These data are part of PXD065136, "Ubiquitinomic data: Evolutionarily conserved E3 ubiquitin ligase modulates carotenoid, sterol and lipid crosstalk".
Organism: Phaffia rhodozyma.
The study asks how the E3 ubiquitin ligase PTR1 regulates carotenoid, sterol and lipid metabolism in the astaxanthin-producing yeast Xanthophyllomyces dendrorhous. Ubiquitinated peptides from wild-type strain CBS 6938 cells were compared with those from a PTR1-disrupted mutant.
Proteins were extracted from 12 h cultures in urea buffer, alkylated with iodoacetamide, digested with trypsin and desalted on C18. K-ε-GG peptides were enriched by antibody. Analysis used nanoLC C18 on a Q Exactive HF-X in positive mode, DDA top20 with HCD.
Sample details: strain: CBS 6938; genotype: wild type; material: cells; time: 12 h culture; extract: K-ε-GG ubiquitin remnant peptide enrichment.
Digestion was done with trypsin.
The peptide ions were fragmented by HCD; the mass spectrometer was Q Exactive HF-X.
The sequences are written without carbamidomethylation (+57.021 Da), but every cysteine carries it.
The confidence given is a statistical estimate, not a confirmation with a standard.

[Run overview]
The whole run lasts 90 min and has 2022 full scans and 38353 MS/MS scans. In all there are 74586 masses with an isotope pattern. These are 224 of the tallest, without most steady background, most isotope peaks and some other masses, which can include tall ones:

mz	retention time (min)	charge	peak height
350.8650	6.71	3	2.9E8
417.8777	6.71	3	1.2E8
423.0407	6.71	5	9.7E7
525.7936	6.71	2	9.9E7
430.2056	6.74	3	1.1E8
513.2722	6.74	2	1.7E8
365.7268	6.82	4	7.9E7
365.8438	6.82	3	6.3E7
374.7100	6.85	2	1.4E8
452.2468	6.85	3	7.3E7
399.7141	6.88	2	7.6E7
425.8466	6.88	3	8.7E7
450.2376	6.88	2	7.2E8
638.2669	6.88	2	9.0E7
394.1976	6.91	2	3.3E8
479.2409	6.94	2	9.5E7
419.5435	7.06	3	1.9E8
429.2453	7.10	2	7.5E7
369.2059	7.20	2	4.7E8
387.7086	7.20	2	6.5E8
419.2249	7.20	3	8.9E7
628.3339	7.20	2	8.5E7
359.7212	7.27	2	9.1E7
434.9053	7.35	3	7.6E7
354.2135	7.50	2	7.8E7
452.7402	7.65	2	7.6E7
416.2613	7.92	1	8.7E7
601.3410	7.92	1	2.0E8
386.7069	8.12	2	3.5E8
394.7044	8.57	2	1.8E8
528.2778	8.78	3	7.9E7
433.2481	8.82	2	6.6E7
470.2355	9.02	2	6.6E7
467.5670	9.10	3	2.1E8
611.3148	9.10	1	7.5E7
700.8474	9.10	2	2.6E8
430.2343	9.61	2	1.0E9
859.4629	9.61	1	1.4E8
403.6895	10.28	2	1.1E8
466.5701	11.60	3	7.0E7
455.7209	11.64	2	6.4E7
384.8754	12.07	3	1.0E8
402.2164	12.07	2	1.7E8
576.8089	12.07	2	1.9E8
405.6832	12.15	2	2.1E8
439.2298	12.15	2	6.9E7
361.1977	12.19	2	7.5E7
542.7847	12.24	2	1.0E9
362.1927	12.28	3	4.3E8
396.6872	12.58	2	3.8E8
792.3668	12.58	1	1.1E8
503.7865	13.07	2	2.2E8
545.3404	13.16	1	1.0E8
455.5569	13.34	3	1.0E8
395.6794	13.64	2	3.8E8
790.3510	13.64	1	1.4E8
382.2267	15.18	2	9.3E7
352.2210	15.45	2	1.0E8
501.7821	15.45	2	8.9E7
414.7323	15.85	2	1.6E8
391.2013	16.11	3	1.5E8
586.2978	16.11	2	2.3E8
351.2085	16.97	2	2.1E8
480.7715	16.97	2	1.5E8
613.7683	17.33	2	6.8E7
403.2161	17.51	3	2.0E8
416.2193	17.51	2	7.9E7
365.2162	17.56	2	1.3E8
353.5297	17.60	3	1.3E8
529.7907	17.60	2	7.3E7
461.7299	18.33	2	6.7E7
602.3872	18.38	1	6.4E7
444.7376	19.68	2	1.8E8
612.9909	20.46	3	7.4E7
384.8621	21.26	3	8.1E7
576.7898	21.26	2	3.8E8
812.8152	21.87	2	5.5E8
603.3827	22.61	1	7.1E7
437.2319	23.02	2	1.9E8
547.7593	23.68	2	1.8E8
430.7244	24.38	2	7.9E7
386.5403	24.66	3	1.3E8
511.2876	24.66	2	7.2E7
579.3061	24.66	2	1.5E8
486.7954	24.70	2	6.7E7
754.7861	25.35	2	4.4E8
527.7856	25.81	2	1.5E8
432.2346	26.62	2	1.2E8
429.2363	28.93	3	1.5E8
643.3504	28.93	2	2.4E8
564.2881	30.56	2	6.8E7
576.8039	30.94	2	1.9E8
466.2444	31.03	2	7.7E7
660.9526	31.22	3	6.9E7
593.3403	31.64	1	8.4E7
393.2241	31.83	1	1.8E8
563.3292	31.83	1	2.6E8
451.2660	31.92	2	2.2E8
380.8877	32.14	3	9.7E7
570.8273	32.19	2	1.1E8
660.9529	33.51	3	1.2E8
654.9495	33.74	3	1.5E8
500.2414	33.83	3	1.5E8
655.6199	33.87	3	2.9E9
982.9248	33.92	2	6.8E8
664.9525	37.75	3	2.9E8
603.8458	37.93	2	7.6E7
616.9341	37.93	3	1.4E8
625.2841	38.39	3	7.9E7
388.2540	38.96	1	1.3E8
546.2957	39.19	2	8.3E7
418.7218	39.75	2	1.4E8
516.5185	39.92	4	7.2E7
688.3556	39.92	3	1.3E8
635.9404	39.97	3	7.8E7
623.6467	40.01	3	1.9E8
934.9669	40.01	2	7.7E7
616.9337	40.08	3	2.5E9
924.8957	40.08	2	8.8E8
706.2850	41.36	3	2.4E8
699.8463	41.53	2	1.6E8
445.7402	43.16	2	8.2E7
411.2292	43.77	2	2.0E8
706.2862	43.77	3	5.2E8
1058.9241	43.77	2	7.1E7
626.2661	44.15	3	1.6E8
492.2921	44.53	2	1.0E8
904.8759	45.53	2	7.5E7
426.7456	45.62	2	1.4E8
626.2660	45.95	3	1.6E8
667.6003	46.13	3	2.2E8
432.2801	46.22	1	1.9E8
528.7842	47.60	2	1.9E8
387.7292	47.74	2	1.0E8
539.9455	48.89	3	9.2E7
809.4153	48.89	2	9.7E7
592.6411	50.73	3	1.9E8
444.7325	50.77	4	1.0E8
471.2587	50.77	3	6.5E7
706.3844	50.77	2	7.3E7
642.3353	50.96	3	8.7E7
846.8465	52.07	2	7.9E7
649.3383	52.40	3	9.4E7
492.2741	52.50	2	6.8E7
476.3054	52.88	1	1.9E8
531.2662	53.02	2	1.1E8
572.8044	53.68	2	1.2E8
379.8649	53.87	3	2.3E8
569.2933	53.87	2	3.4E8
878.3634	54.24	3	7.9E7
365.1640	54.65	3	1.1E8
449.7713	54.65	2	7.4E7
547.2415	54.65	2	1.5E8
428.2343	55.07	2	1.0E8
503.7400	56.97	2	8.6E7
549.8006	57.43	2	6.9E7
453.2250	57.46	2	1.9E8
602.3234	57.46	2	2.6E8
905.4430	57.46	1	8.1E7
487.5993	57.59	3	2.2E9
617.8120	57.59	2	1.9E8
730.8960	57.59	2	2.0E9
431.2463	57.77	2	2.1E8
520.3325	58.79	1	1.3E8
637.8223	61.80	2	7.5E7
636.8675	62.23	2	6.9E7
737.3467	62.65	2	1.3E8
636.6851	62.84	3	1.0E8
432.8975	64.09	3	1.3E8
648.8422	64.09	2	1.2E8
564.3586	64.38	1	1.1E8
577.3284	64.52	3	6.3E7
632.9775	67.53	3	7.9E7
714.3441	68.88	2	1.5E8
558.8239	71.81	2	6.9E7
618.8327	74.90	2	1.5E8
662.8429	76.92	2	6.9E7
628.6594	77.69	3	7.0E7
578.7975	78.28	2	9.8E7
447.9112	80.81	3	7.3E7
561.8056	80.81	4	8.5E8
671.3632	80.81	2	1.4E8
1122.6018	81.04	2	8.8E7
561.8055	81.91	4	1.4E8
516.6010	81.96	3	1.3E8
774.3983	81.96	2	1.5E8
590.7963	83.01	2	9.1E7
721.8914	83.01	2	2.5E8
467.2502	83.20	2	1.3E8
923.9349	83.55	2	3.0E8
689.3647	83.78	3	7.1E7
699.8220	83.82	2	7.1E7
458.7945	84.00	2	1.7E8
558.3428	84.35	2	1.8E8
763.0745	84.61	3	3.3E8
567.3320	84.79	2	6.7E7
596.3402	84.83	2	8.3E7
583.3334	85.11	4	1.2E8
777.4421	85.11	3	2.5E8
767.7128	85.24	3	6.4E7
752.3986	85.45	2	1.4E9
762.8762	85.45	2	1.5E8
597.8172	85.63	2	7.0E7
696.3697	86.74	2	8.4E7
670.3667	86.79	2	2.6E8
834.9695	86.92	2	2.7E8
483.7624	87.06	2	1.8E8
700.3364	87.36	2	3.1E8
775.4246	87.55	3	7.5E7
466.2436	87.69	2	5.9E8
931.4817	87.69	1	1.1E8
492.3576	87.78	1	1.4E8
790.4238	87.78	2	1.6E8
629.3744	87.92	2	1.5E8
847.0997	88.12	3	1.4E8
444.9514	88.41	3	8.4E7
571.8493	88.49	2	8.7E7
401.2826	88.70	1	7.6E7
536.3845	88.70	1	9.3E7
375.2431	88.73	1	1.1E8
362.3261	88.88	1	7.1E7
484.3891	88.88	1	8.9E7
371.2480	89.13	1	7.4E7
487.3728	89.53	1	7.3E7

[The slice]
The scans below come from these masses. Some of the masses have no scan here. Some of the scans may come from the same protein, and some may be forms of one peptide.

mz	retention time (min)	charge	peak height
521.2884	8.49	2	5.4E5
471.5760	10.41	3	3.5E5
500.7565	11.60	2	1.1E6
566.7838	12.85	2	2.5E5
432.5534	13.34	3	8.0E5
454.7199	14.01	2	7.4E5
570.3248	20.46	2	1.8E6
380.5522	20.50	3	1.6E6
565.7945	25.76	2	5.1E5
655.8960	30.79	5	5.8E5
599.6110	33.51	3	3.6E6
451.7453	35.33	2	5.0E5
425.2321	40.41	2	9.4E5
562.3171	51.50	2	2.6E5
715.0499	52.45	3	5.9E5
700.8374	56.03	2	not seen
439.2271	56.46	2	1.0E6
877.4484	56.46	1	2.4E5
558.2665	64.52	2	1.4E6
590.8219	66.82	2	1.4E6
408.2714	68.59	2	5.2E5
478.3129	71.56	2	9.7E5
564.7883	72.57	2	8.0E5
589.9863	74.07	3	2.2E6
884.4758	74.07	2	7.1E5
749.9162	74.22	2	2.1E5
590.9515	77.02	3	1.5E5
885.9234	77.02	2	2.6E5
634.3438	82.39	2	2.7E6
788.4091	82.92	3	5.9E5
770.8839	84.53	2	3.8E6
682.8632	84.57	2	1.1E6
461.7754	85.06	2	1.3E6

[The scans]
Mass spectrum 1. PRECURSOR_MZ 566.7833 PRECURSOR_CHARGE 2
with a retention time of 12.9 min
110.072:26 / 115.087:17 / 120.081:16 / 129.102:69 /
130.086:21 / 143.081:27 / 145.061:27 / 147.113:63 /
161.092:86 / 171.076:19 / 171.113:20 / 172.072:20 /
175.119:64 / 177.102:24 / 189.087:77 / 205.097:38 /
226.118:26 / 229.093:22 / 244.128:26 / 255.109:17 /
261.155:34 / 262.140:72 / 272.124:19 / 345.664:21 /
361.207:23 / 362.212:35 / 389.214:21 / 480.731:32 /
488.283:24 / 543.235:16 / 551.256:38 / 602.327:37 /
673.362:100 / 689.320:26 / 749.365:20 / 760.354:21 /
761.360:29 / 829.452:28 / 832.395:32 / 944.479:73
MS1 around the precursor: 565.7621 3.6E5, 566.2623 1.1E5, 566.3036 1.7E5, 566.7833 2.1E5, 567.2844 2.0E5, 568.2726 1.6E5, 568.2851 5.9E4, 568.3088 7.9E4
Candidates: none found

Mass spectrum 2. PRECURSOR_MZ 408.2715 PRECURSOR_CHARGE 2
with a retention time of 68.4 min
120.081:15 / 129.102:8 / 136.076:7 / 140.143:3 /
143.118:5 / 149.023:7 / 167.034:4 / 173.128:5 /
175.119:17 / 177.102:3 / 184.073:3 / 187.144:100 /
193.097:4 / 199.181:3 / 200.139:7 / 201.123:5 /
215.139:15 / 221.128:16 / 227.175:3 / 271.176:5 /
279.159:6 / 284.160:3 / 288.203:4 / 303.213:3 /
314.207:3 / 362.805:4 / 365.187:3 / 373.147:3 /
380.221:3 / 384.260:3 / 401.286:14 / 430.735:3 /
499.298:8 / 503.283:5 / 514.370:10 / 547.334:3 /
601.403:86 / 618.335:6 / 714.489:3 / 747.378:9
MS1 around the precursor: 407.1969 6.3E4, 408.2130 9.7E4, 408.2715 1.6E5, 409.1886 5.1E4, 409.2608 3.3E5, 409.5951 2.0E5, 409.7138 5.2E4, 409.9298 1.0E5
Candidates:
1. TLSIILR (confidence 0.99)
Fragment annotation: 175.119: y1 | 288.203: y2 | 401.286: y3 | 514.370: y4 | 601.403: y5 | 714.489: y6 | 215.139: b2 | 271.176: y2-17 | 384.260: y3-17 | 284.160: b3-18 | 187.144: a2 | 173.128: int(LS-28) | 199.181: int(II-28) | 201.123: int(LS) | 227.175: int(II) | 314.207: int(LSI)

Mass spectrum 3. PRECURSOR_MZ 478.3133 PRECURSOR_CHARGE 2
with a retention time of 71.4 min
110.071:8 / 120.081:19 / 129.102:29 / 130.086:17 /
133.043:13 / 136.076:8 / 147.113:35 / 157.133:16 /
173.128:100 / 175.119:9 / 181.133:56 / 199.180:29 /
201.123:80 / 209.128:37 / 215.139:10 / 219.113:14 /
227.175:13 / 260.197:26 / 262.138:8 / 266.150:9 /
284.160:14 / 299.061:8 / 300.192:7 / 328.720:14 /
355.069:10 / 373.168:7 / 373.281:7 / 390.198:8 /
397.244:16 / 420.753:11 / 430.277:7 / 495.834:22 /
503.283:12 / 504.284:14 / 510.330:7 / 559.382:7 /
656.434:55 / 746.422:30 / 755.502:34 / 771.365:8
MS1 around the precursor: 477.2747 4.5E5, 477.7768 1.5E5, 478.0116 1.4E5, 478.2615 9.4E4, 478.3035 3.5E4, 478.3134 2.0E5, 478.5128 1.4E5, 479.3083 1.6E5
Candidates:
1. TVVPSVLLK (confidence 0.99)
Fragment annotation: 147.113: y1 | 260.197: y2 | 373.281: y3 | 559.382: y5 | 656.434: y6 | 328.720: y6^2 | 755.502: y7 | 201.123: b2 | 300.192: b3 | 397.244: b4 | 129.102: y1-18 | 130.086: y1-17 | 173.128: a2 | 199.180: int(LL-28) | 227.175: int(LL) | 266.150: int(VPS-18) | 284.160: int(VPS) | 510.330: int(PSVLL)

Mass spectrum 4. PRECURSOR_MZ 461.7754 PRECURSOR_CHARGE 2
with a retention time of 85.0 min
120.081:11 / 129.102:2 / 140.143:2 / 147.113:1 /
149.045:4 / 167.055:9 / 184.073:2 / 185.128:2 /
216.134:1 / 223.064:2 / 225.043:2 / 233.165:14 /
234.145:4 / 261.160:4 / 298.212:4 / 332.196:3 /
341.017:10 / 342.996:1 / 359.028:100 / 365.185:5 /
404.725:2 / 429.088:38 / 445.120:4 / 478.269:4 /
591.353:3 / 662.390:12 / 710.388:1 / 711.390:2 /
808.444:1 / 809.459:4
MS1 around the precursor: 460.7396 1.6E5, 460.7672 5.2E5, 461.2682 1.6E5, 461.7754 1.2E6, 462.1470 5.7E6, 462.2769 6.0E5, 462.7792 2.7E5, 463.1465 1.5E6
Candidates:
1. LFALLMSK (confidence 0.99)
Fragment annotation: 147.113: y1 | 234.145: y2 | 365.185: y3 | 478.269: y4 | 591.353: y5 | 662.390: y6 | 809.459: y7 | 261.160: b2 | 332.196: b3 | 129.102: y1-18 | 216.134: y2-18 | 233.165: a2 | 298.212: int(ALL) | 120.081: immonium F

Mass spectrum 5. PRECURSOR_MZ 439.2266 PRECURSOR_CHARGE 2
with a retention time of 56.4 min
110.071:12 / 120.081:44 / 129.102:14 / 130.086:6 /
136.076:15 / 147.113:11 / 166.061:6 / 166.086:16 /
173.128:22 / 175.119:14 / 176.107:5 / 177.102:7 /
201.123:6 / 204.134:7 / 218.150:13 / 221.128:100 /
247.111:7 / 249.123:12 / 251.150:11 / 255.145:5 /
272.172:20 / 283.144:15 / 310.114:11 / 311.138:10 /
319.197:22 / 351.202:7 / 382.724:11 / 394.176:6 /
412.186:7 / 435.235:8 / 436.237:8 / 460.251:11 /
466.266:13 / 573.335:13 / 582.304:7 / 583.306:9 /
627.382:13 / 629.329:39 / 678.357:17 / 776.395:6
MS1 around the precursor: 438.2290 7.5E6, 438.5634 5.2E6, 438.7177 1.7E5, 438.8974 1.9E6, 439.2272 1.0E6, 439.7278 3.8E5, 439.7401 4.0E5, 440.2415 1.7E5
Candidates:
1. TFYFTAK (confidence 0.99)
Fragment annotation: 147.113: y1 | 218.150: y2 | 319.197: y3 | 466.266: y4 | 629.329: y5 | 776.395: y6 | 249.123: b2 | 412.186: b3 | 129.102: y1-18 | 130.086: y1-17 | 201.123: y2-17 | 394.176: b3-18 | 221.128: a2 | 283.144: int(FY-28) | 311.138: int(FY) | 120.081: immonium F | 136.076: immonium Y

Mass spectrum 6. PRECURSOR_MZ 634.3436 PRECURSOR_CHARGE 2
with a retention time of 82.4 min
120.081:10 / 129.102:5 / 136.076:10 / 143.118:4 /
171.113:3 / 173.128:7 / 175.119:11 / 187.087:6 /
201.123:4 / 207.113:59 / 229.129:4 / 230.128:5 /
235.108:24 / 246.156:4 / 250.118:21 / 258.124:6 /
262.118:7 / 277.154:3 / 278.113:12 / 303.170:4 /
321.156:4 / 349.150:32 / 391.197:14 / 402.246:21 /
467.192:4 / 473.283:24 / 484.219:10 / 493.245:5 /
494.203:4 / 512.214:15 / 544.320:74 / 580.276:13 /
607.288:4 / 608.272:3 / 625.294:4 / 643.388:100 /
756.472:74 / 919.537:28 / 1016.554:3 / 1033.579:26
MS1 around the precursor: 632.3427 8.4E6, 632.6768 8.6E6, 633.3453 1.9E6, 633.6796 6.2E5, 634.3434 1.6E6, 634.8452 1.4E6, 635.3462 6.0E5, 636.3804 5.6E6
Candidates:
1. SFNYLVAAGVAR (confidence 0.99)
Fragment annotation: 175.119: y1 | 246.156: y2 | 402.246: y4 | 473.283: y5 | 544.320: y6 | 643.388: y7 | 756.472: y8 | 919.537: y9 | 1033.579: y10 | 235.108: b2 | 349.150: b3 | 512.214: b4 | 625.294: b5 | 229.129: y2-17 | 1016.554: y10-17 | 494.203: b4-18 | 607.288: b5-18 | 608.272: b5-17 | 207.113: a2 | 321.156: a3 | 484.219: a4 | 143.118: int(VA-28) | 171.113: int(VA) | 250.118: int(NY-28) | 262.118: int(FN) | 277.154: int(YL) | 278.113: int(NY) | 391.197: int(NYL) | 120.081: immonium F | 136.076: immonium Y

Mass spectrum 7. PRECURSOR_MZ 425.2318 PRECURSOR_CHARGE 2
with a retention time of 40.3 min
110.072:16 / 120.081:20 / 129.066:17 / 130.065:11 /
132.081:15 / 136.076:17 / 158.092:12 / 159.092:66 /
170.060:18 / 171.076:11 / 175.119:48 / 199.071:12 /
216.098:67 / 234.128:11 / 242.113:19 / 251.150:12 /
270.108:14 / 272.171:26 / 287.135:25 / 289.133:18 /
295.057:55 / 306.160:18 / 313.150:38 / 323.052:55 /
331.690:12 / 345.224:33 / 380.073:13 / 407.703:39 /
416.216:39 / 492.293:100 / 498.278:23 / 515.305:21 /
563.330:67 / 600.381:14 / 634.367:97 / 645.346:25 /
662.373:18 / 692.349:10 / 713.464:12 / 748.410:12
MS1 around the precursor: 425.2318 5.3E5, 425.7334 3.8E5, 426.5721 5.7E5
Candidates:
1. TNAAFGLR (confidence 0.99)
Fragment annotation: 175.119: y1 | 345.224: y3 | 492.293: y4 | 563.330: y5 | 634.367: y6 | 748.410: y7 | 216.098: b2 | 287.135: b3 | 158.092: y1-17 | 199.071: b2-17 | 270.108: b3-17 | 120.081: immonium F

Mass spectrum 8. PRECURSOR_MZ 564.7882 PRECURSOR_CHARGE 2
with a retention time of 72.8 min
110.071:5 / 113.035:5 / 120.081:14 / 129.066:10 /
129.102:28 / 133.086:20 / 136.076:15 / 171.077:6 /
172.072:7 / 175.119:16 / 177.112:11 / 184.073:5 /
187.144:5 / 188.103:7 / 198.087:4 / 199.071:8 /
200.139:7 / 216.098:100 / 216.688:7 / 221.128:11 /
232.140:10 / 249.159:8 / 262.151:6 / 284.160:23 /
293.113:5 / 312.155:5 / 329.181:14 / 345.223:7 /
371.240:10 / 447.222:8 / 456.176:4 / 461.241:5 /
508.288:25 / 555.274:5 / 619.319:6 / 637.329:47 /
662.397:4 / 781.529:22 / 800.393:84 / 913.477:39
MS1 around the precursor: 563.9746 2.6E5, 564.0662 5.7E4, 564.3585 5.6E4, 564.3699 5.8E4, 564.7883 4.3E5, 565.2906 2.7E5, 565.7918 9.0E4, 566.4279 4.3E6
Candidates:
1. TNIYEYIGR (confidence 0.99)
Fragment annotation: 175.119: y1 | 232.140: y2 | 345.223: y3 | 508.288: y4 | 637.329: y5 | 800.393: y6 | 913.477: y7 | 216.098: b2 | 329.181: b3 | 619.319: y5-18 | 198.087: b2-18 | 199.071: b2-17 | 312.155: b3-17 | 188.103: a2 | 293.113: int(YE) | 456.176: int(YEY) | 136.076: immonium Y

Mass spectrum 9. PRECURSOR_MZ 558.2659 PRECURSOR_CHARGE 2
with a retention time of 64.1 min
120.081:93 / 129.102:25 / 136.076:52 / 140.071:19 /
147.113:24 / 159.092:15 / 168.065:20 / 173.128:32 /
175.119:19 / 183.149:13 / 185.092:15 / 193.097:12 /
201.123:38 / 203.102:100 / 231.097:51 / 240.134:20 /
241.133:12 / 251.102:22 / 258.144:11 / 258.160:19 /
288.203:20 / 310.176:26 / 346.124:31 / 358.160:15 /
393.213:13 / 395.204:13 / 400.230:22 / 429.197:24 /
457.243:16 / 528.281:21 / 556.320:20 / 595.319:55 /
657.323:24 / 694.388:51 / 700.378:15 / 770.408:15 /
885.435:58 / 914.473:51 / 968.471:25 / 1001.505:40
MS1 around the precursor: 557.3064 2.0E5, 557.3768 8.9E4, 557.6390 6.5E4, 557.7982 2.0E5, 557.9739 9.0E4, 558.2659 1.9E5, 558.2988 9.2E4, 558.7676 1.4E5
Candidates:
1. TEDIEAFYK (confidence 0.99)
Fragment annotation: 147.113: y1 | 310.176: y2 | 457.243: y3 | 528.281: y4 | 657.323: y5 | 770.408: y6 | 885.435: y7 | 231.097: b2 | 346.124: b3 | 129.102: y1-18 | 203.102: a2 | 358.160: int(EDI) | 429.197: int(DIEA) | 120.081: immonium F | 136.076: immonium Y

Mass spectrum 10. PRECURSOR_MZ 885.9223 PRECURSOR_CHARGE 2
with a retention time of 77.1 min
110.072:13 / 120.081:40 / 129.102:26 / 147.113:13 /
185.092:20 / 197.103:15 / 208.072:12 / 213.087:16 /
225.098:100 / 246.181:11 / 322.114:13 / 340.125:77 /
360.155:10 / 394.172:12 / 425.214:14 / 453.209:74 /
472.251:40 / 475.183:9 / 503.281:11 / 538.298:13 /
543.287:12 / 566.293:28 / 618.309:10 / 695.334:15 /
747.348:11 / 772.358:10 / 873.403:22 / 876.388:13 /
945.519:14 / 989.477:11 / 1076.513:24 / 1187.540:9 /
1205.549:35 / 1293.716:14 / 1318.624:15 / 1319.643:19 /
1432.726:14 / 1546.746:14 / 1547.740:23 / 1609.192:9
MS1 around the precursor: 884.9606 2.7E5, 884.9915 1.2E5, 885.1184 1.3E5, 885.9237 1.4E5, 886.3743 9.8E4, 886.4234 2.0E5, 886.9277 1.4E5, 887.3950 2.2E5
Candidates:
1. SHDLIESIEEDQEVK (confidence 0.99)
Fragment annotation: 147.113: y1 | 246.181: y2 | 503.281: y4 | 618.309: y5 | 747.348: y6 | 876.388: y7 | 989.477: y8 | 1076.513: y9 | 1205.549: y10 | 1318.624: y11 | 1546.746: y13 | 225.098: b2 | 340.125: b3 | 453.209: b4 | 566.293: b5 | 695.334: b6 | 129.102: y1-18 | 1187.540: y10-18 | 322.114: b3-18 | 197.103: a2 | 425.214: a4 | 538.298: a5 | 110.072: immonium H | 1547.740: y13 iso1

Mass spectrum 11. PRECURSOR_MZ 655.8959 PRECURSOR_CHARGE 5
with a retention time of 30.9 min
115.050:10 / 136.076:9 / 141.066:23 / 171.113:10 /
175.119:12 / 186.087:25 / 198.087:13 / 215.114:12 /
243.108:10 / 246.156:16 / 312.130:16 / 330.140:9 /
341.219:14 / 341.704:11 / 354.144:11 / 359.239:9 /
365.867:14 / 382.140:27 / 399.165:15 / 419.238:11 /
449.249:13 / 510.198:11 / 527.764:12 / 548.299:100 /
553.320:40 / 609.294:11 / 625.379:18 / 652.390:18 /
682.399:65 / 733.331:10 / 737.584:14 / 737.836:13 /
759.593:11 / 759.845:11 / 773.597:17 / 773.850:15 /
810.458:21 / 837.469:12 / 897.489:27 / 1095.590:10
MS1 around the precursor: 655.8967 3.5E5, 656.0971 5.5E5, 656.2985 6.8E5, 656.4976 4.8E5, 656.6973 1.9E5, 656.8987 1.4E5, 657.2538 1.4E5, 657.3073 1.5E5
Candidates: no peptide assigned

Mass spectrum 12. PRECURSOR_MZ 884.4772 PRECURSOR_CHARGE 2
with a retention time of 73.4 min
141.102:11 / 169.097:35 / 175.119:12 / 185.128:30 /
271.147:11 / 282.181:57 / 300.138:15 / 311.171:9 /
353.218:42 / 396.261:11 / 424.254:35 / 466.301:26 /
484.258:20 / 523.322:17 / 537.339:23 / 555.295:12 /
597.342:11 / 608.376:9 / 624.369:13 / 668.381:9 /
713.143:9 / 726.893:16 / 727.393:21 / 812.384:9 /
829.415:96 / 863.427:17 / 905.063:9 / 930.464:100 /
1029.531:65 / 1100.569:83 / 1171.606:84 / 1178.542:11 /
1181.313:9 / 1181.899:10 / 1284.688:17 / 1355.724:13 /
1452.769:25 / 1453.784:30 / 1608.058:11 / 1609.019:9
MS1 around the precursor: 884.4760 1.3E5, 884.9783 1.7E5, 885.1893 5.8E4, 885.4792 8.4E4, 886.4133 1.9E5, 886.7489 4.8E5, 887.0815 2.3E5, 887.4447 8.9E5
Candidates:
1. LAMPALAAVTPGEK(+114.04)ER (confidence 0.99)
Fragment annotation: 175.119: y1 | 829.415: y6 | 930.464: y7 | 1029.531: y8 | 1100.569: y9 | 1171.606: y10 | 1284.688: y11 | 1355.724: y12 | 1452.769: y13 | 726.893: y13^2 | 185.128: b2 | 484.258: b5 | 597.342: b6 | 668.381: b7 | 812.384: y6-17 | 141.102: int(PA-28) | 169.097: int(PA) | 282.181: int(PAL) | 300.138: int(AMP) | 353.218: int(PALA) | 424.254: int(PALAA) | 523.322: int(PALAAV) | 727.393: y13^2 iso1 | 1453.784: y13 iso1

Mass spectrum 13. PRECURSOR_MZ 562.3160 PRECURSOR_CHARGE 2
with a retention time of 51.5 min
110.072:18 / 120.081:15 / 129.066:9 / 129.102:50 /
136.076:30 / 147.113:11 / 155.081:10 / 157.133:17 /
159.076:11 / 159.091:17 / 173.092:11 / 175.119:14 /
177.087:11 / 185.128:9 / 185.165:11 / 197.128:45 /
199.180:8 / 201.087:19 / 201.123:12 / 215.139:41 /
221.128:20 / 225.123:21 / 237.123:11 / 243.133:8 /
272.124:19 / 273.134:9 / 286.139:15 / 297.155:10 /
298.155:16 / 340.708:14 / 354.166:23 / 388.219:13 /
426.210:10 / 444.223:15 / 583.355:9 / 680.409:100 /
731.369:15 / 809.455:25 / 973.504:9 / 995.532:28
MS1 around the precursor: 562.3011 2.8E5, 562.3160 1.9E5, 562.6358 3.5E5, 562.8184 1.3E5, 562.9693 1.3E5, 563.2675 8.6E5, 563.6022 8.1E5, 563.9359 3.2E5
Candidates:
1. KWEPPLPTR (confidence 0.99)
Fragment annotation: 175.119: y1 | 583.355: y5 | 680.409: y6 | 340.708: y6^2 | 809.455: y7 | 995.532: y8 | 444.223: b3 | 298.155: b2-17 | 426.210: b3-18 | 159.091: immonium W

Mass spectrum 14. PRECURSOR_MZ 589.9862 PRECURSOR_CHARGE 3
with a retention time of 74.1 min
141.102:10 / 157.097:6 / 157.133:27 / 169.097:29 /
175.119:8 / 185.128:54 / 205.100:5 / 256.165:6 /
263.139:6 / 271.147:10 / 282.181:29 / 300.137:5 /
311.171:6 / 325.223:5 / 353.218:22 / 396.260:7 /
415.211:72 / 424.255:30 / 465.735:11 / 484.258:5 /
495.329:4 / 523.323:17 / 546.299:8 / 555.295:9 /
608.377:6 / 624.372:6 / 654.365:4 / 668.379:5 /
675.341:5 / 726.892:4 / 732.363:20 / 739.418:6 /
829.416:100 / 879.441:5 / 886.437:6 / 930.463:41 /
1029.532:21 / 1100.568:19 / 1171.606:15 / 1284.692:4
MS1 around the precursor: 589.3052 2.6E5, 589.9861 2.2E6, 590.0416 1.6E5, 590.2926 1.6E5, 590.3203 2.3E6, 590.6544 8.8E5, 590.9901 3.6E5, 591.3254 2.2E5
The same neutral mass as scan 12, in a different charge state. Shared peaks include scan 12's y1, y6, y7, y8, y9, y10, y11 and y13^2.
Candidates:
1. LAMPALAAVTPGEK(+114.04)ER (confidence 0.99)
Fragment annotation: 175.119: y1 | 546.299: y3 | 675.341: y4 | 732.363: y5 | 829.416: y6 | 415.211: y6^2 | 930.463: y7 | 465.735: y7^2 | 1029.532: y8 | 1100.568: y9 | 1171.606: y10 | 1284.692: y11 | 726.892: y13^2 | 185.128: b2 | 484.258: b5 | 668.379: b7 | 739.418: b8 | 157.133: a2 | 141.102: int(PA-28) | 169.097: int(PA) | 256.165: int(ALA) | 282.181: int(PAL) | 300.137: int(AMP) | 353.218: int(PALA) | 424.255: int(PALAA) | 523.323: int(PALAAV)

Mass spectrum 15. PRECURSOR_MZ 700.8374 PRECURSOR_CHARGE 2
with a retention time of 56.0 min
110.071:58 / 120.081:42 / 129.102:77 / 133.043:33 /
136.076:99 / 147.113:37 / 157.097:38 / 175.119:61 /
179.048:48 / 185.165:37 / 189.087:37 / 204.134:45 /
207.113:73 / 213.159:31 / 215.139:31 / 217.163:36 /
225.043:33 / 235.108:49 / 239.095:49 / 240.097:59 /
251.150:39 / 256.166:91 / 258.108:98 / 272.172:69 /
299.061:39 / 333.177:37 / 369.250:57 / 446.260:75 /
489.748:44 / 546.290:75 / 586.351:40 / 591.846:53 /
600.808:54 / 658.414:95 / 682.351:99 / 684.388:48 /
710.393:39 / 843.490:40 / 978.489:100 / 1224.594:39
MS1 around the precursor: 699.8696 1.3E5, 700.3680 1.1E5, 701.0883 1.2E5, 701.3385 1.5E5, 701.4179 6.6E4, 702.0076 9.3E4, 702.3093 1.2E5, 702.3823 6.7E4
Candidates:
1. STSFPSTFPSSQK (confidence 0.75)
Fragment annotation: 147.113: y1 | 546.290: y5 | 978.489: y9 | 489.748: y9^2 | 189.087: b2 | 129.102: y1-18 | 258.108: b3-18 | 120.081: immonium F

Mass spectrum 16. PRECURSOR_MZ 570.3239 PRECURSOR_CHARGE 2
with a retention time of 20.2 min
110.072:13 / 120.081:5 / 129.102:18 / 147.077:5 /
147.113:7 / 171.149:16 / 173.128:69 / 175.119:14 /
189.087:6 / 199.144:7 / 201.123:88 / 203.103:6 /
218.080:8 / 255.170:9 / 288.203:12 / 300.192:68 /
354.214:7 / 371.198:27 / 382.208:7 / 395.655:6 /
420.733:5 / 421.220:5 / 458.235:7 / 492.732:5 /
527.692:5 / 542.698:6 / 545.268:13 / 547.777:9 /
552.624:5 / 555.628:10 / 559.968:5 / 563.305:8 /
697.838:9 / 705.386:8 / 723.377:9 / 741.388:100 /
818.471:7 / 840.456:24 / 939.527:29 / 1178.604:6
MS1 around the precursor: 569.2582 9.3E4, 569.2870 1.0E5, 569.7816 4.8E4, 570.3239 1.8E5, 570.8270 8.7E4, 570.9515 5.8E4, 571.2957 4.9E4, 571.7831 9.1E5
Candidates:
1. TVVVPVSHSSK (confidence 0.99)
Fragment annotation: 147.113: y1 | 458.235: y4 | 545.268: y5 | 741.388: y7 | 371.198: y7^2 | 840.456: y8 | 420.733: y8^2 | 939.527: y9 | 201.123: b2 | 300.192: b3 | 129.102: y1-18 | 723.377: y7-18 | 173.128: a2 | 171.149: int(VV-28) | 199.144: int(VV) | 421.220: int(PVSH) | 110.072: immonium H

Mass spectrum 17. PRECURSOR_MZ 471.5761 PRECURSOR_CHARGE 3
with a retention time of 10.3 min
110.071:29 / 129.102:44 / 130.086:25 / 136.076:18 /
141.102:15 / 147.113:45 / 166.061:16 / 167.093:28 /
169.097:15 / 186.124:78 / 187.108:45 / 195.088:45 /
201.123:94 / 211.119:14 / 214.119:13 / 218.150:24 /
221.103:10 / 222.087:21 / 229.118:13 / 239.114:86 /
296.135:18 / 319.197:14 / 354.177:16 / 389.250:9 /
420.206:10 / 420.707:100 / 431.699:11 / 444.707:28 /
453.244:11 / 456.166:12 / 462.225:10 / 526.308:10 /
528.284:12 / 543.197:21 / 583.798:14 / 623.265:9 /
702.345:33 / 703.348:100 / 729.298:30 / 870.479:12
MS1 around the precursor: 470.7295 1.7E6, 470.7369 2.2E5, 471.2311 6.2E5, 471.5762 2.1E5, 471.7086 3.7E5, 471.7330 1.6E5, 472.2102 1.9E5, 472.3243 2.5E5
Candidates:
1. DIEGQGSTVHK(+114.04)K (confidence 0.99)
Fragment annotation: 147.113: y1 | 389.250: y2 | 526.308: y3 | 870.479: y7 | 528.284: y9^2 | 229.118: b2 | 129.102: y1-18 | 130.086: y1-17 | 583.798: y10-18^2 | 201.123: a2 | 110.071: immonium H

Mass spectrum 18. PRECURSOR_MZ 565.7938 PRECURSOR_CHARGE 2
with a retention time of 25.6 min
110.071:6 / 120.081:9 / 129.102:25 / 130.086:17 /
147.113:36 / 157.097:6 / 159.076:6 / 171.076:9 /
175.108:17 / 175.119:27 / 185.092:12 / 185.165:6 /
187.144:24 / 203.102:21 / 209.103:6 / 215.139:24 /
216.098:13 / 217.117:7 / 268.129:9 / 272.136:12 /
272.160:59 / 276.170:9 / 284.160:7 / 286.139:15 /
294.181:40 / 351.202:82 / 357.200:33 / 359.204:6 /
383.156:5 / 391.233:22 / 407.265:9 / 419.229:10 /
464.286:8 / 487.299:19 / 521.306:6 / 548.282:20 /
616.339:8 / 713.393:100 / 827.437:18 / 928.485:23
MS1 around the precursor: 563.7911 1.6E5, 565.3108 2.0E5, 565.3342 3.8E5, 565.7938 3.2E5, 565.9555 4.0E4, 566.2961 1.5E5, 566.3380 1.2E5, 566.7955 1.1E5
Candidates:
1. TTTNPEGAALR (confidence 0.99)
Fragment annotation: 175.119: y1 | 487.299: y5 | 616.339: y6 | 713.393: y7 | 357.200: y7^2 | 827.437: y8 | 928.485: y9 | 203.102: b2 | 185.092: b2-18 | 286.139: b3-18 | 175.108: a2

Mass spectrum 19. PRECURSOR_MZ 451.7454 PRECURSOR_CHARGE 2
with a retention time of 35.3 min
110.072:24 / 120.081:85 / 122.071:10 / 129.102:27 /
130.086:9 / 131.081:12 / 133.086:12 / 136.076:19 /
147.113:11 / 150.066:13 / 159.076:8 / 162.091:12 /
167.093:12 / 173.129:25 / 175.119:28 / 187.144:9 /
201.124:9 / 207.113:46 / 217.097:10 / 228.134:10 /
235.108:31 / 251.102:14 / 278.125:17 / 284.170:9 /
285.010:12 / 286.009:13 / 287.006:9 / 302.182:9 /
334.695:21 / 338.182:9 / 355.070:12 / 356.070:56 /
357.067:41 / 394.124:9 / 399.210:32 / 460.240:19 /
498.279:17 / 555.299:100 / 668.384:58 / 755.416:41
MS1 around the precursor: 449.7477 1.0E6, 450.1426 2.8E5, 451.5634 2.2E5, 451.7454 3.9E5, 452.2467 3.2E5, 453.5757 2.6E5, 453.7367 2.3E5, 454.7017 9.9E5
Candidates:
1. FSLGVSHR (confidence 0.99)
Fragment annotation: 175.119: y1 | 399.210: y3 | 498.279: y4 | 555.299: y5 | 668.384: y6 | 334.695: y6^2 | 755.416: y7 | 235.108: b2 | 217.097: b2-18 | 207.113: a2 | 173.129: int(SL-28) | 201.124: int(SL) | 110.072: immonium H | 120.081: immonium F

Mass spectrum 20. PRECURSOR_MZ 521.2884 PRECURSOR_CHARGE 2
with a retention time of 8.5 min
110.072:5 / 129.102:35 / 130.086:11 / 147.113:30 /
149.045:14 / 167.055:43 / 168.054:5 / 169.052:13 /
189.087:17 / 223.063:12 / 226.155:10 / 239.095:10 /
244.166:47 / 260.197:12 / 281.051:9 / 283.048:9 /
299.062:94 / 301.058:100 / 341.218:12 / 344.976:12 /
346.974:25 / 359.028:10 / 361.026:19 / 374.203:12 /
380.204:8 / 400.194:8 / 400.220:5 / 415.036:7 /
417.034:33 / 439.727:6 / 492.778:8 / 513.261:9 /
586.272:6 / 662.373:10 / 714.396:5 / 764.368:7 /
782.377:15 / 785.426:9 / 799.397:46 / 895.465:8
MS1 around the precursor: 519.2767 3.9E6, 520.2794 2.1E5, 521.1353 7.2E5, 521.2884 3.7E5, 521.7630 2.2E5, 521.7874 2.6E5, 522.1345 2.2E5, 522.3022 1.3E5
Candidates:
1. K(+114.04)HDSSILK (confidence 0.99)
Fragment annotation: 147.113: y1 | 260.197: y2 | 662.373: y6 | 400.220: y7^2 | 380.204: b2 | 782.377: b6 | 895.465: b7 | 129.102: y1-18 | 130.086: y1-17 | 764.368: b6-18 | 439.727: b7-17^2 | 110.072: immonium H

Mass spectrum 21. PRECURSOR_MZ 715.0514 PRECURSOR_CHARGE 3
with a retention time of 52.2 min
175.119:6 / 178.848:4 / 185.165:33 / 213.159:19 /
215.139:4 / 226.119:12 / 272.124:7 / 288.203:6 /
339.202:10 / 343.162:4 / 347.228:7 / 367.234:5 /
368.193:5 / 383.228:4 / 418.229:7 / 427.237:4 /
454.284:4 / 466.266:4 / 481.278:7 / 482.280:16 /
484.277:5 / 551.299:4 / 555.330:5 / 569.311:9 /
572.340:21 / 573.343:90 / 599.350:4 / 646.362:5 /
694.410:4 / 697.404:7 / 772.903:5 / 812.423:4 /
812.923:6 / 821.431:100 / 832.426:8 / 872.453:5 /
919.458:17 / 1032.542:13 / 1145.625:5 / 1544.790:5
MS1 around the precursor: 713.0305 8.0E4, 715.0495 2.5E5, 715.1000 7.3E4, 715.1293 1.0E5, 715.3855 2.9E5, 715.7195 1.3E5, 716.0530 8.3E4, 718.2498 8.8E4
Candidates:
1. IVSTTPPSSQILSGEGK(+114.04)TAR (confidence 0.90)
Fragment annotation: 175.119: y1 | 646.362: y5 | 832.426: y7 | 919.458: y8 | 1032.542: y9 | 1145.625: y10 | 1544.790: y14 | 772.903: y14^2 | 821.431: y15^2 | 213.159: b2 | 812.423: y15-18^2 | 812.923: y15-17^2 | 383.228: b4-18 | 484.277: b5-18 | 185.165: a2 | 272.124: int(PSS)

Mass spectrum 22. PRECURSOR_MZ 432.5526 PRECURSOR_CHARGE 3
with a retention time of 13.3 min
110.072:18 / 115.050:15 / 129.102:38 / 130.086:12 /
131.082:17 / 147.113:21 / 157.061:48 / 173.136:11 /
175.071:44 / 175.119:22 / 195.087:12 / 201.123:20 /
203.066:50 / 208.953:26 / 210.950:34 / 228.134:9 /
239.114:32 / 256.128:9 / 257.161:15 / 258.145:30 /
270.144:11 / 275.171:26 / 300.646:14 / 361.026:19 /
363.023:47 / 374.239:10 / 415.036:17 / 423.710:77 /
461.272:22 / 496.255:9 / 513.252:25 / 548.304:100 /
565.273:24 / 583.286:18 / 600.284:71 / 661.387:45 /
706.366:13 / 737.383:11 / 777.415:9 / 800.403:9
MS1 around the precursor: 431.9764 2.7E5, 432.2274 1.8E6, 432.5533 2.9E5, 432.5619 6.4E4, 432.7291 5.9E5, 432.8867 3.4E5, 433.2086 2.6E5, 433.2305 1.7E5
Candidates:
1. THSGLSISSNHR (confidence 0.99)
Fragment annotation: 175.119: y1 | 513.252: y4 | 600.284: y5 | 300.646: y5^2 | 800.403: y7 | 239.114: b2 | 496.255: b5 | 583.286: b6 | 565.273: b6-18 | 258.145: int(SGL) | 110.072: immonium H

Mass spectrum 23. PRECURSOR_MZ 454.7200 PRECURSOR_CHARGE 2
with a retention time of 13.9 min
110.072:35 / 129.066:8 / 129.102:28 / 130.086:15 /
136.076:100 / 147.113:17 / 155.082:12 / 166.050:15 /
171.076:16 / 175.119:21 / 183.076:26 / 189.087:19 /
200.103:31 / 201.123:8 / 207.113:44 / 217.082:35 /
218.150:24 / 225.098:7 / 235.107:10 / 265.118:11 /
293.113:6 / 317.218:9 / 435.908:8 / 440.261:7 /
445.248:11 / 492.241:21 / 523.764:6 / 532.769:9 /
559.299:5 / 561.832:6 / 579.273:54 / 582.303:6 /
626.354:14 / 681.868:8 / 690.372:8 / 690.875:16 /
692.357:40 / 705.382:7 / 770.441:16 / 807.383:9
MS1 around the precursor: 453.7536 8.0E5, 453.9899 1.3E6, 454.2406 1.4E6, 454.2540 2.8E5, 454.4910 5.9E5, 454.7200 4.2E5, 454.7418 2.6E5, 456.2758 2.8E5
Candidates:
1. TDLSTTDR (confidence 0.99)
Fragment annotation: 175.119: y1 | 492.241: y4 | 579.273: y5 | 692.357: y6 | 807.383: y7 | 217.082: b2 | 189.087: a2

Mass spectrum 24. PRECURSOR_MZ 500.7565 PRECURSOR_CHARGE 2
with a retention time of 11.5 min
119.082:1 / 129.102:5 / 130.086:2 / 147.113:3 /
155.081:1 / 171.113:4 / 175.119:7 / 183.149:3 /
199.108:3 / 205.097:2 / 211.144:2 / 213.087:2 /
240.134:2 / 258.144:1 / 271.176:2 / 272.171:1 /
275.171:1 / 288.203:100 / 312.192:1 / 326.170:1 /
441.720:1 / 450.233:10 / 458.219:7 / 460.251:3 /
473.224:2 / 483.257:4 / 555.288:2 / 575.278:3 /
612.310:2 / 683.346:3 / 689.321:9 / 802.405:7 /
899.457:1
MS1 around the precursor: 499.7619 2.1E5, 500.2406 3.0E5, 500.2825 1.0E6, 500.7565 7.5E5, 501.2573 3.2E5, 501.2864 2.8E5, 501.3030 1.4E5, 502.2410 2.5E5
Candidates:
1. TPLNDGQQK (confidence 0.99)
Fragment annotation: 147.113: y1 | 275.171: y2 | 460.251: y4 | 575.278: y5 | 689.321: y6 | 802.405: y7 | 899.457: y8 | 450.233: y8^2 | 199.108: b2 | 312.192: b3 | 129.102: y1-18 | 130.086: y1-17 | 258.144: y2-17 | 441.720: y8-17^2 | 171.113: a2

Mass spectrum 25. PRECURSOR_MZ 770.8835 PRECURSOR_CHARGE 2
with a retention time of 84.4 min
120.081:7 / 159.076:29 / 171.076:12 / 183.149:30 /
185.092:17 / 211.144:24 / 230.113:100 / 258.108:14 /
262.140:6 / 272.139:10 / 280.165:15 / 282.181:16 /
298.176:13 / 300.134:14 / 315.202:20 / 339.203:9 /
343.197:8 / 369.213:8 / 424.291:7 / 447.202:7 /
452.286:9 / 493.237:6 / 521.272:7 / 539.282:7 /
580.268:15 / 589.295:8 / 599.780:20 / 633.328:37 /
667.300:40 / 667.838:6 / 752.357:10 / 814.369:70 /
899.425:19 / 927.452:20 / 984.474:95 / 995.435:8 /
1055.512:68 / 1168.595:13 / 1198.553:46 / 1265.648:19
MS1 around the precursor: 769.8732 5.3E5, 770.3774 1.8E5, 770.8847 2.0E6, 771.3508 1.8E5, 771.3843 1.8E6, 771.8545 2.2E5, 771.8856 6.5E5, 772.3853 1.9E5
Candidates:
1. TSSPLAGLFSSSSSGR (confidence 0.99)
Fragment annotation: 493.237: y5 | 580.268: y6 | 667.300: y7 | 814.369: y8 | 927.452: y9 | 984.474: y10 | 1055.512: y11 | 1168.595: y12 | 1265.648: y13 | 633.328: y13^2 | 667.838: y14-18^2 | 171.076: b2-18 | 258.108: b3-18 | 539.282: b6-18 | 183.149: int(PL-28) | 185.092: int(SP) | 211.144: int(PL) | 280.165: int(SPL-18) | 282.181: int(PLA) | 298.176: int(SPL) | 339.203: int(PLAG) | 369.213: int(SPLA) | 452.286: int(PLAGL) | 120.081: immonium F

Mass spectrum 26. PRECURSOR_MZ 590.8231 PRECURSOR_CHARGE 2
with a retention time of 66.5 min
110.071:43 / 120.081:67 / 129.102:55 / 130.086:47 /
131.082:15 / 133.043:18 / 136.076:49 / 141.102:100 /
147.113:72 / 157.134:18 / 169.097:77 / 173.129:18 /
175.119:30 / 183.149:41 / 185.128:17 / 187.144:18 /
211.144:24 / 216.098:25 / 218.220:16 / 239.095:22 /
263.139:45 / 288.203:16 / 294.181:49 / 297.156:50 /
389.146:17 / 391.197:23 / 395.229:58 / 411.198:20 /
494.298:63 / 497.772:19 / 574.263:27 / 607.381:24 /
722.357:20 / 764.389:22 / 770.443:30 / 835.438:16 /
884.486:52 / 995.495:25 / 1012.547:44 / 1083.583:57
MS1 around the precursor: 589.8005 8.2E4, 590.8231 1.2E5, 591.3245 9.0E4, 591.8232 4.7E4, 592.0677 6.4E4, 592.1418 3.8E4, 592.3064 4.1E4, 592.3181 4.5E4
Candidates:
1. PAQNYIVTFK (confidence 0.99)
Fragment annotation: 147.113: y1 | 294.181: y2 | 395.229: y3 | 494.298: y4 | 607.381: y5 | 770.443: y6 | 884.486: y7 | 1012.547: y8 | 1083.583: y9 | 169.097: b2 | 297.156: b3 | 411.198: b4 | 574.263: b5 | 129.102: y1-18 | 130.086: y1-17 | 497.772: y8-18^2 | 141.102: a2 | 391.197: int(NYI) | 120.081: immonium F | 136.076: immonium Y

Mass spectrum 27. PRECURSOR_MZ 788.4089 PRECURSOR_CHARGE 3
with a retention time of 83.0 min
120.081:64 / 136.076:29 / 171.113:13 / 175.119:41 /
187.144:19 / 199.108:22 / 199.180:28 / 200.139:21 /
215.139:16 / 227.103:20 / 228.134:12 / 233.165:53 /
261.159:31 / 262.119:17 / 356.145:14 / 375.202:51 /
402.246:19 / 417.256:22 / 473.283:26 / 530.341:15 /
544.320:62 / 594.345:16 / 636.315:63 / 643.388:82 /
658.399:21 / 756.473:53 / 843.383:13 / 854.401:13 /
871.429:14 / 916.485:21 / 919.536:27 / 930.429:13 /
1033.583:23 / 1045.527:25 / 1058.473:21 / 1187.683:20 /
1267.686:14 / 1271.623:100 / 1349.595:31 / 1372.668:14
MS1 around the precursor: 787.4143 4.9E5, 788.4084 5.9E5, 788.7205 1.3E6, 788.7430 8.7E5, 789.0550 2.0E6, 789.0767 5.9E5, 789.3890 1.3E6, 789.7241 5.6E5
Relative to scan 6, this peptide measures about 1095.53 Da heavier. The peaks in common include scan 6's y1, y4, y5, y6, y7, y8, y9 and y10.
Candidates:
1. TPLNDGQQK(+114.04)SFNYLVAAGVAR (confidence 0.99)
Fragment annotation: 175.119: y1 | 402.246: y4 | 473.283: y5 | 544.320: y6 | 643.388: y7 | 756.473: y8 | 919.536: y9 | 1033.583: y10 | 1267.686: y12 | 199.108: b2 | 854.401: b8 | 171.113: a2 | 200.139: int(LN-28) | 228.134: int(LN) | 262.119: int(FN) | 120.081: immonium F | 136.076: immonium Y

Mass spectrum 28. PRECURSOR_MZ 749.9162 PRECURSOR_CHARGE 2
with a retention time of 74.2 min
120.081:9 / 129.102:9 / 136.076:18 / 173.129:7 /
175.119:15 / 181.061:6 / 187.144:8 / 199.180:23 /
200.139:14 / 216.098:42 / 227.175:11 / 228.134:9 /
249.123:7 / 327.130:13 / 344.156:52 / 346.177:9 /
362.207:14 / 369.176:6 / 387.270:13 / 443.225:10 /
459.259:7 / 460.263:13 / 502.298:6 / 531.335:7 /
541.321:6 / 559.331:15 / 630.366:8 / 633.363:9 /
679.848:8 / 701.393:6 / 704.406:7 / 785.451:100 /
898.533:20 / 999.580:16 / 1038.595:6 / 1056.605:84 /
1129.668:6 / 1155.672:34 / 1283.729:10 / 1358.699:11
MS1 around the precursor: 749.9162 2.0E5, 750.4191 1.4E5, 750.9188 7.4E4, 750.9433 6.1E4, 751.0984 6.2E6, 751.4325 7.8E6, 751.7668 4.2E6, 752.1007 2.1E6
Candidates:
1. SQQVGTLPSVDIVR (confidence 0.99)
Fragment annotation: 175.119: y1 | 387.270: y3 | 502.298: y4 | 785.451: y7 | 898.533: y8 | 999.580: y9 | 1056.605: y10 | 1155.672: y11 | 1283.729: y12 | 216.098: b2 | 344.156: b3 | 443.225: b4 | 1038.595: y10-18 | 633.363: y12-18^2 | 327.130: b3-17 | 200.139: int(QV-28) | 228.134: int(QV)

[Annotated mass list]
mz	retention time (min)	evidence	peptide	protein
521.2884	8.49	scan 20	K(+114.04)HDSSILK	Proteinase inhibitor, propeptide (A0A0F7SIV6)
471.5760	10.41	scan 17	DIEGQGSTVHK(+114.04)K	Proteinase inhibitor, propeptide (A0A0F7SIV6)
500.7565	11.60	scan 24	TPLNDGQQK	Endoplasmic reticulum protein EP58, contains filamin rod domain and KDEL motif (A0A0F7SFS6)
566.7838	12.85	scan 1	unknown	-
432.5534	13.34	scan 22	THSGLSISSNHR	non-specific serine/threonine protein kinase (A0A0F7ST32)
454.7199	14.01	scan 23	TDLSTTDR	Pre-mRNA-processing protein 45 (A0A0F7SJZ5)
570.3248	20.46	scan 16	TVVVPVSHSSK	Endoplasmic reticulum protein EP58, contains filamin rod domain and KDEL motif (A0A0F7SFS6)
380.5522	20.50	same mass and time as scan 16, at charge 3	TVVVPVSHSSK	Endoplasmic reticulum protein EP58, contains filamin rod domain and KDEL motif (A0A0F7SFS6)
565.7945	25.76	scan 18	TTTNPEGAALR	DRIM (Down-regulated in metastasis)-like proteins (A0A0F7SH24)
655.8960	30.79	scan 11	unknown	-
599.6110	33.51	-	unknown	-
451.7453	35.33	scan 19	FSLGVSHR	Pre-mRNA-processing protein 45 (A0A0F7SJZ5)
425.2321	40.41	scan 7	TNAAFGLR	DRIM (Down-regulated in metastasis)-like proteins (A0A0F7SH24)
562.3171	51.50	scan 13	KWEPPLPTR	26S proteasome regulatory subunit 4 homolog (A0A0F7SHT7)
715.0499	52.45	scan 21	IVSTTPPSSQILSGEGK(+114.04)TAR	non-specific serine/threonine protein kinase (A0A0F7ST32)
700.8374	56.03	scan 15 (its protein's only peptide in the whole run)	STSFPSTFPSSQK (uncertain)	Protein required for S-phase initiation or completion (A0A0F7SX96), if the peptide is right (rests on one peptide)
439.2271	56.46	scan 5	TFYFTAK	Uncharacterized protein (A0A0F7SVK8)
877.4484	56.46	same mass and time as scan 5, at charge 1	TFYFTAK	Uncharacterized protein (A0A0F7SVK8)
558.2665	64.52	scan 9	TEDIEAFYK	Proteinase inhibitor, propeptide (A0A0F7SIV6)
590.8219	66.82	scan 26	PAQNYIVTFK	Proteinase inhibitor, propeptide (A0A0F7SIV6)
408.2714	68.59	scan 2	TLSIILR	DRIM (Down-regulated in metastasis)-like proteins (A0A0F7SH24)
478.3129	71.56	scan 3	TVVPSVLLK	DRIM (Down-regulated in metastasis)-like proteins (A0A0F7SH24)
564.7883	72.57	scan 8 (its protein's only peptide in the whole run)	TNIYEYIGR	Protein involved in DNA repair (A0A0F7SQR5) (rests on one peptide)
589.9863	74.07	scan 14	LAMPALAAVTPGEK(+114.04)ER	non-specific serine/threonine protein kinase (A0A0F7ST32)
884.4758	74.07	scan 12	LAMPALAAVTPGEK(+114.04)ER	non-specific serine/threonine protein kinase (A0A0F7ST32)
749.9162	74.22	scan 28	SQQVGTLPSVDIVR	Endoplasmic reticulum protein EP58, contains filamin rod domain and KDEL motif (A0A0F7SFS6)
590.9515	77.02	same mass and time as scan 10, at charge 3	SHDLIESIEEDQEVK	Proteinase inhibitor, propeptide (A0A0F7SIV6)
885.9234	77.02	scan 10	SHDLIESIEEDQEVK	Proteinase inhibitor, propeptide (A0A0F7SIV6)
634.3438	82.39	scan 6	SFNYLVAAGVAR	Endoplasmic reticulum protein EP58, contains filamin rod domain and KDEL motif (A0A0F7SFS6)
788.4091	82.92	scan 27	TPLNDGQQK(+114.04)SFNYLVAAGVAR	Endoplasmic reticulum protein EP58, contains filamin rod domain and KDEL motif (A0A0F7SFS6)
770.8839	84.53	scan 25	TSSPLAGLFSSSSSGR	Uncharacterized protein (A0A0F7SVK8)
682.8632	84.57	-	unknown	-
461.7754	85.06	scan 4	LFALLMSK	Endoplasmic reticulum protein EP58, contains filamin rod domain and KDEL motif (A0A0F7SFS6)

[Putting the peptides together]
- Scans 2, 3, 7 and 18: 4 peptides of DRIM (Down-regulated in metastasis)-like proteins (A0A0F7SH24, Phaffia rhodozyma). These scans cover residues 638-646, 1532-1539, 2160-2166 and 2723-2733 of its 2775 residues.
- Scans 4, 6, 16, 24, 27 and 28: 6 peptides of Endoplasmic reticulum protein EP58, contains filamin rod domain and KDEL motif (A0A0F7SFS6, Phaffia rhodozyma). These scans cover residues 147-160, 275-295, 432-442 and 512-519 of its 633 residues.
- Scans 5 and 25: 2 peptides of Uncharacterized protein (A0A0F7SVK8, Phaffia rhodozyma). These scans cover residues 68-74 and 149-164 of its 238 residues.
- Scans 9, 10, 17, 20 and 26: 5 peptides of Proteinase inhibitor, propeptide (A0A0F7SIV6, Phaffia rhodozyma). These scans cover residues 2-11, 16-44 and 60-74 of its 81 residues.
- Scans 12, 14, 21 and 22: 3 peptides of non-specific serine/threonine protein kinase (A0A0F7ST32, Phaffia rhodozyma). These scans cover residues 672-683, 1097-1112 and 1160-1179 of its 1429 residues.
- Scans 19 and 23: 2 peptides of Pre-mRNA-processing protein 45 (A0A0F7SJZ5, Phaffia rhodozyma). These scans cover residues 128-135 and 523-530 of its 596 residues.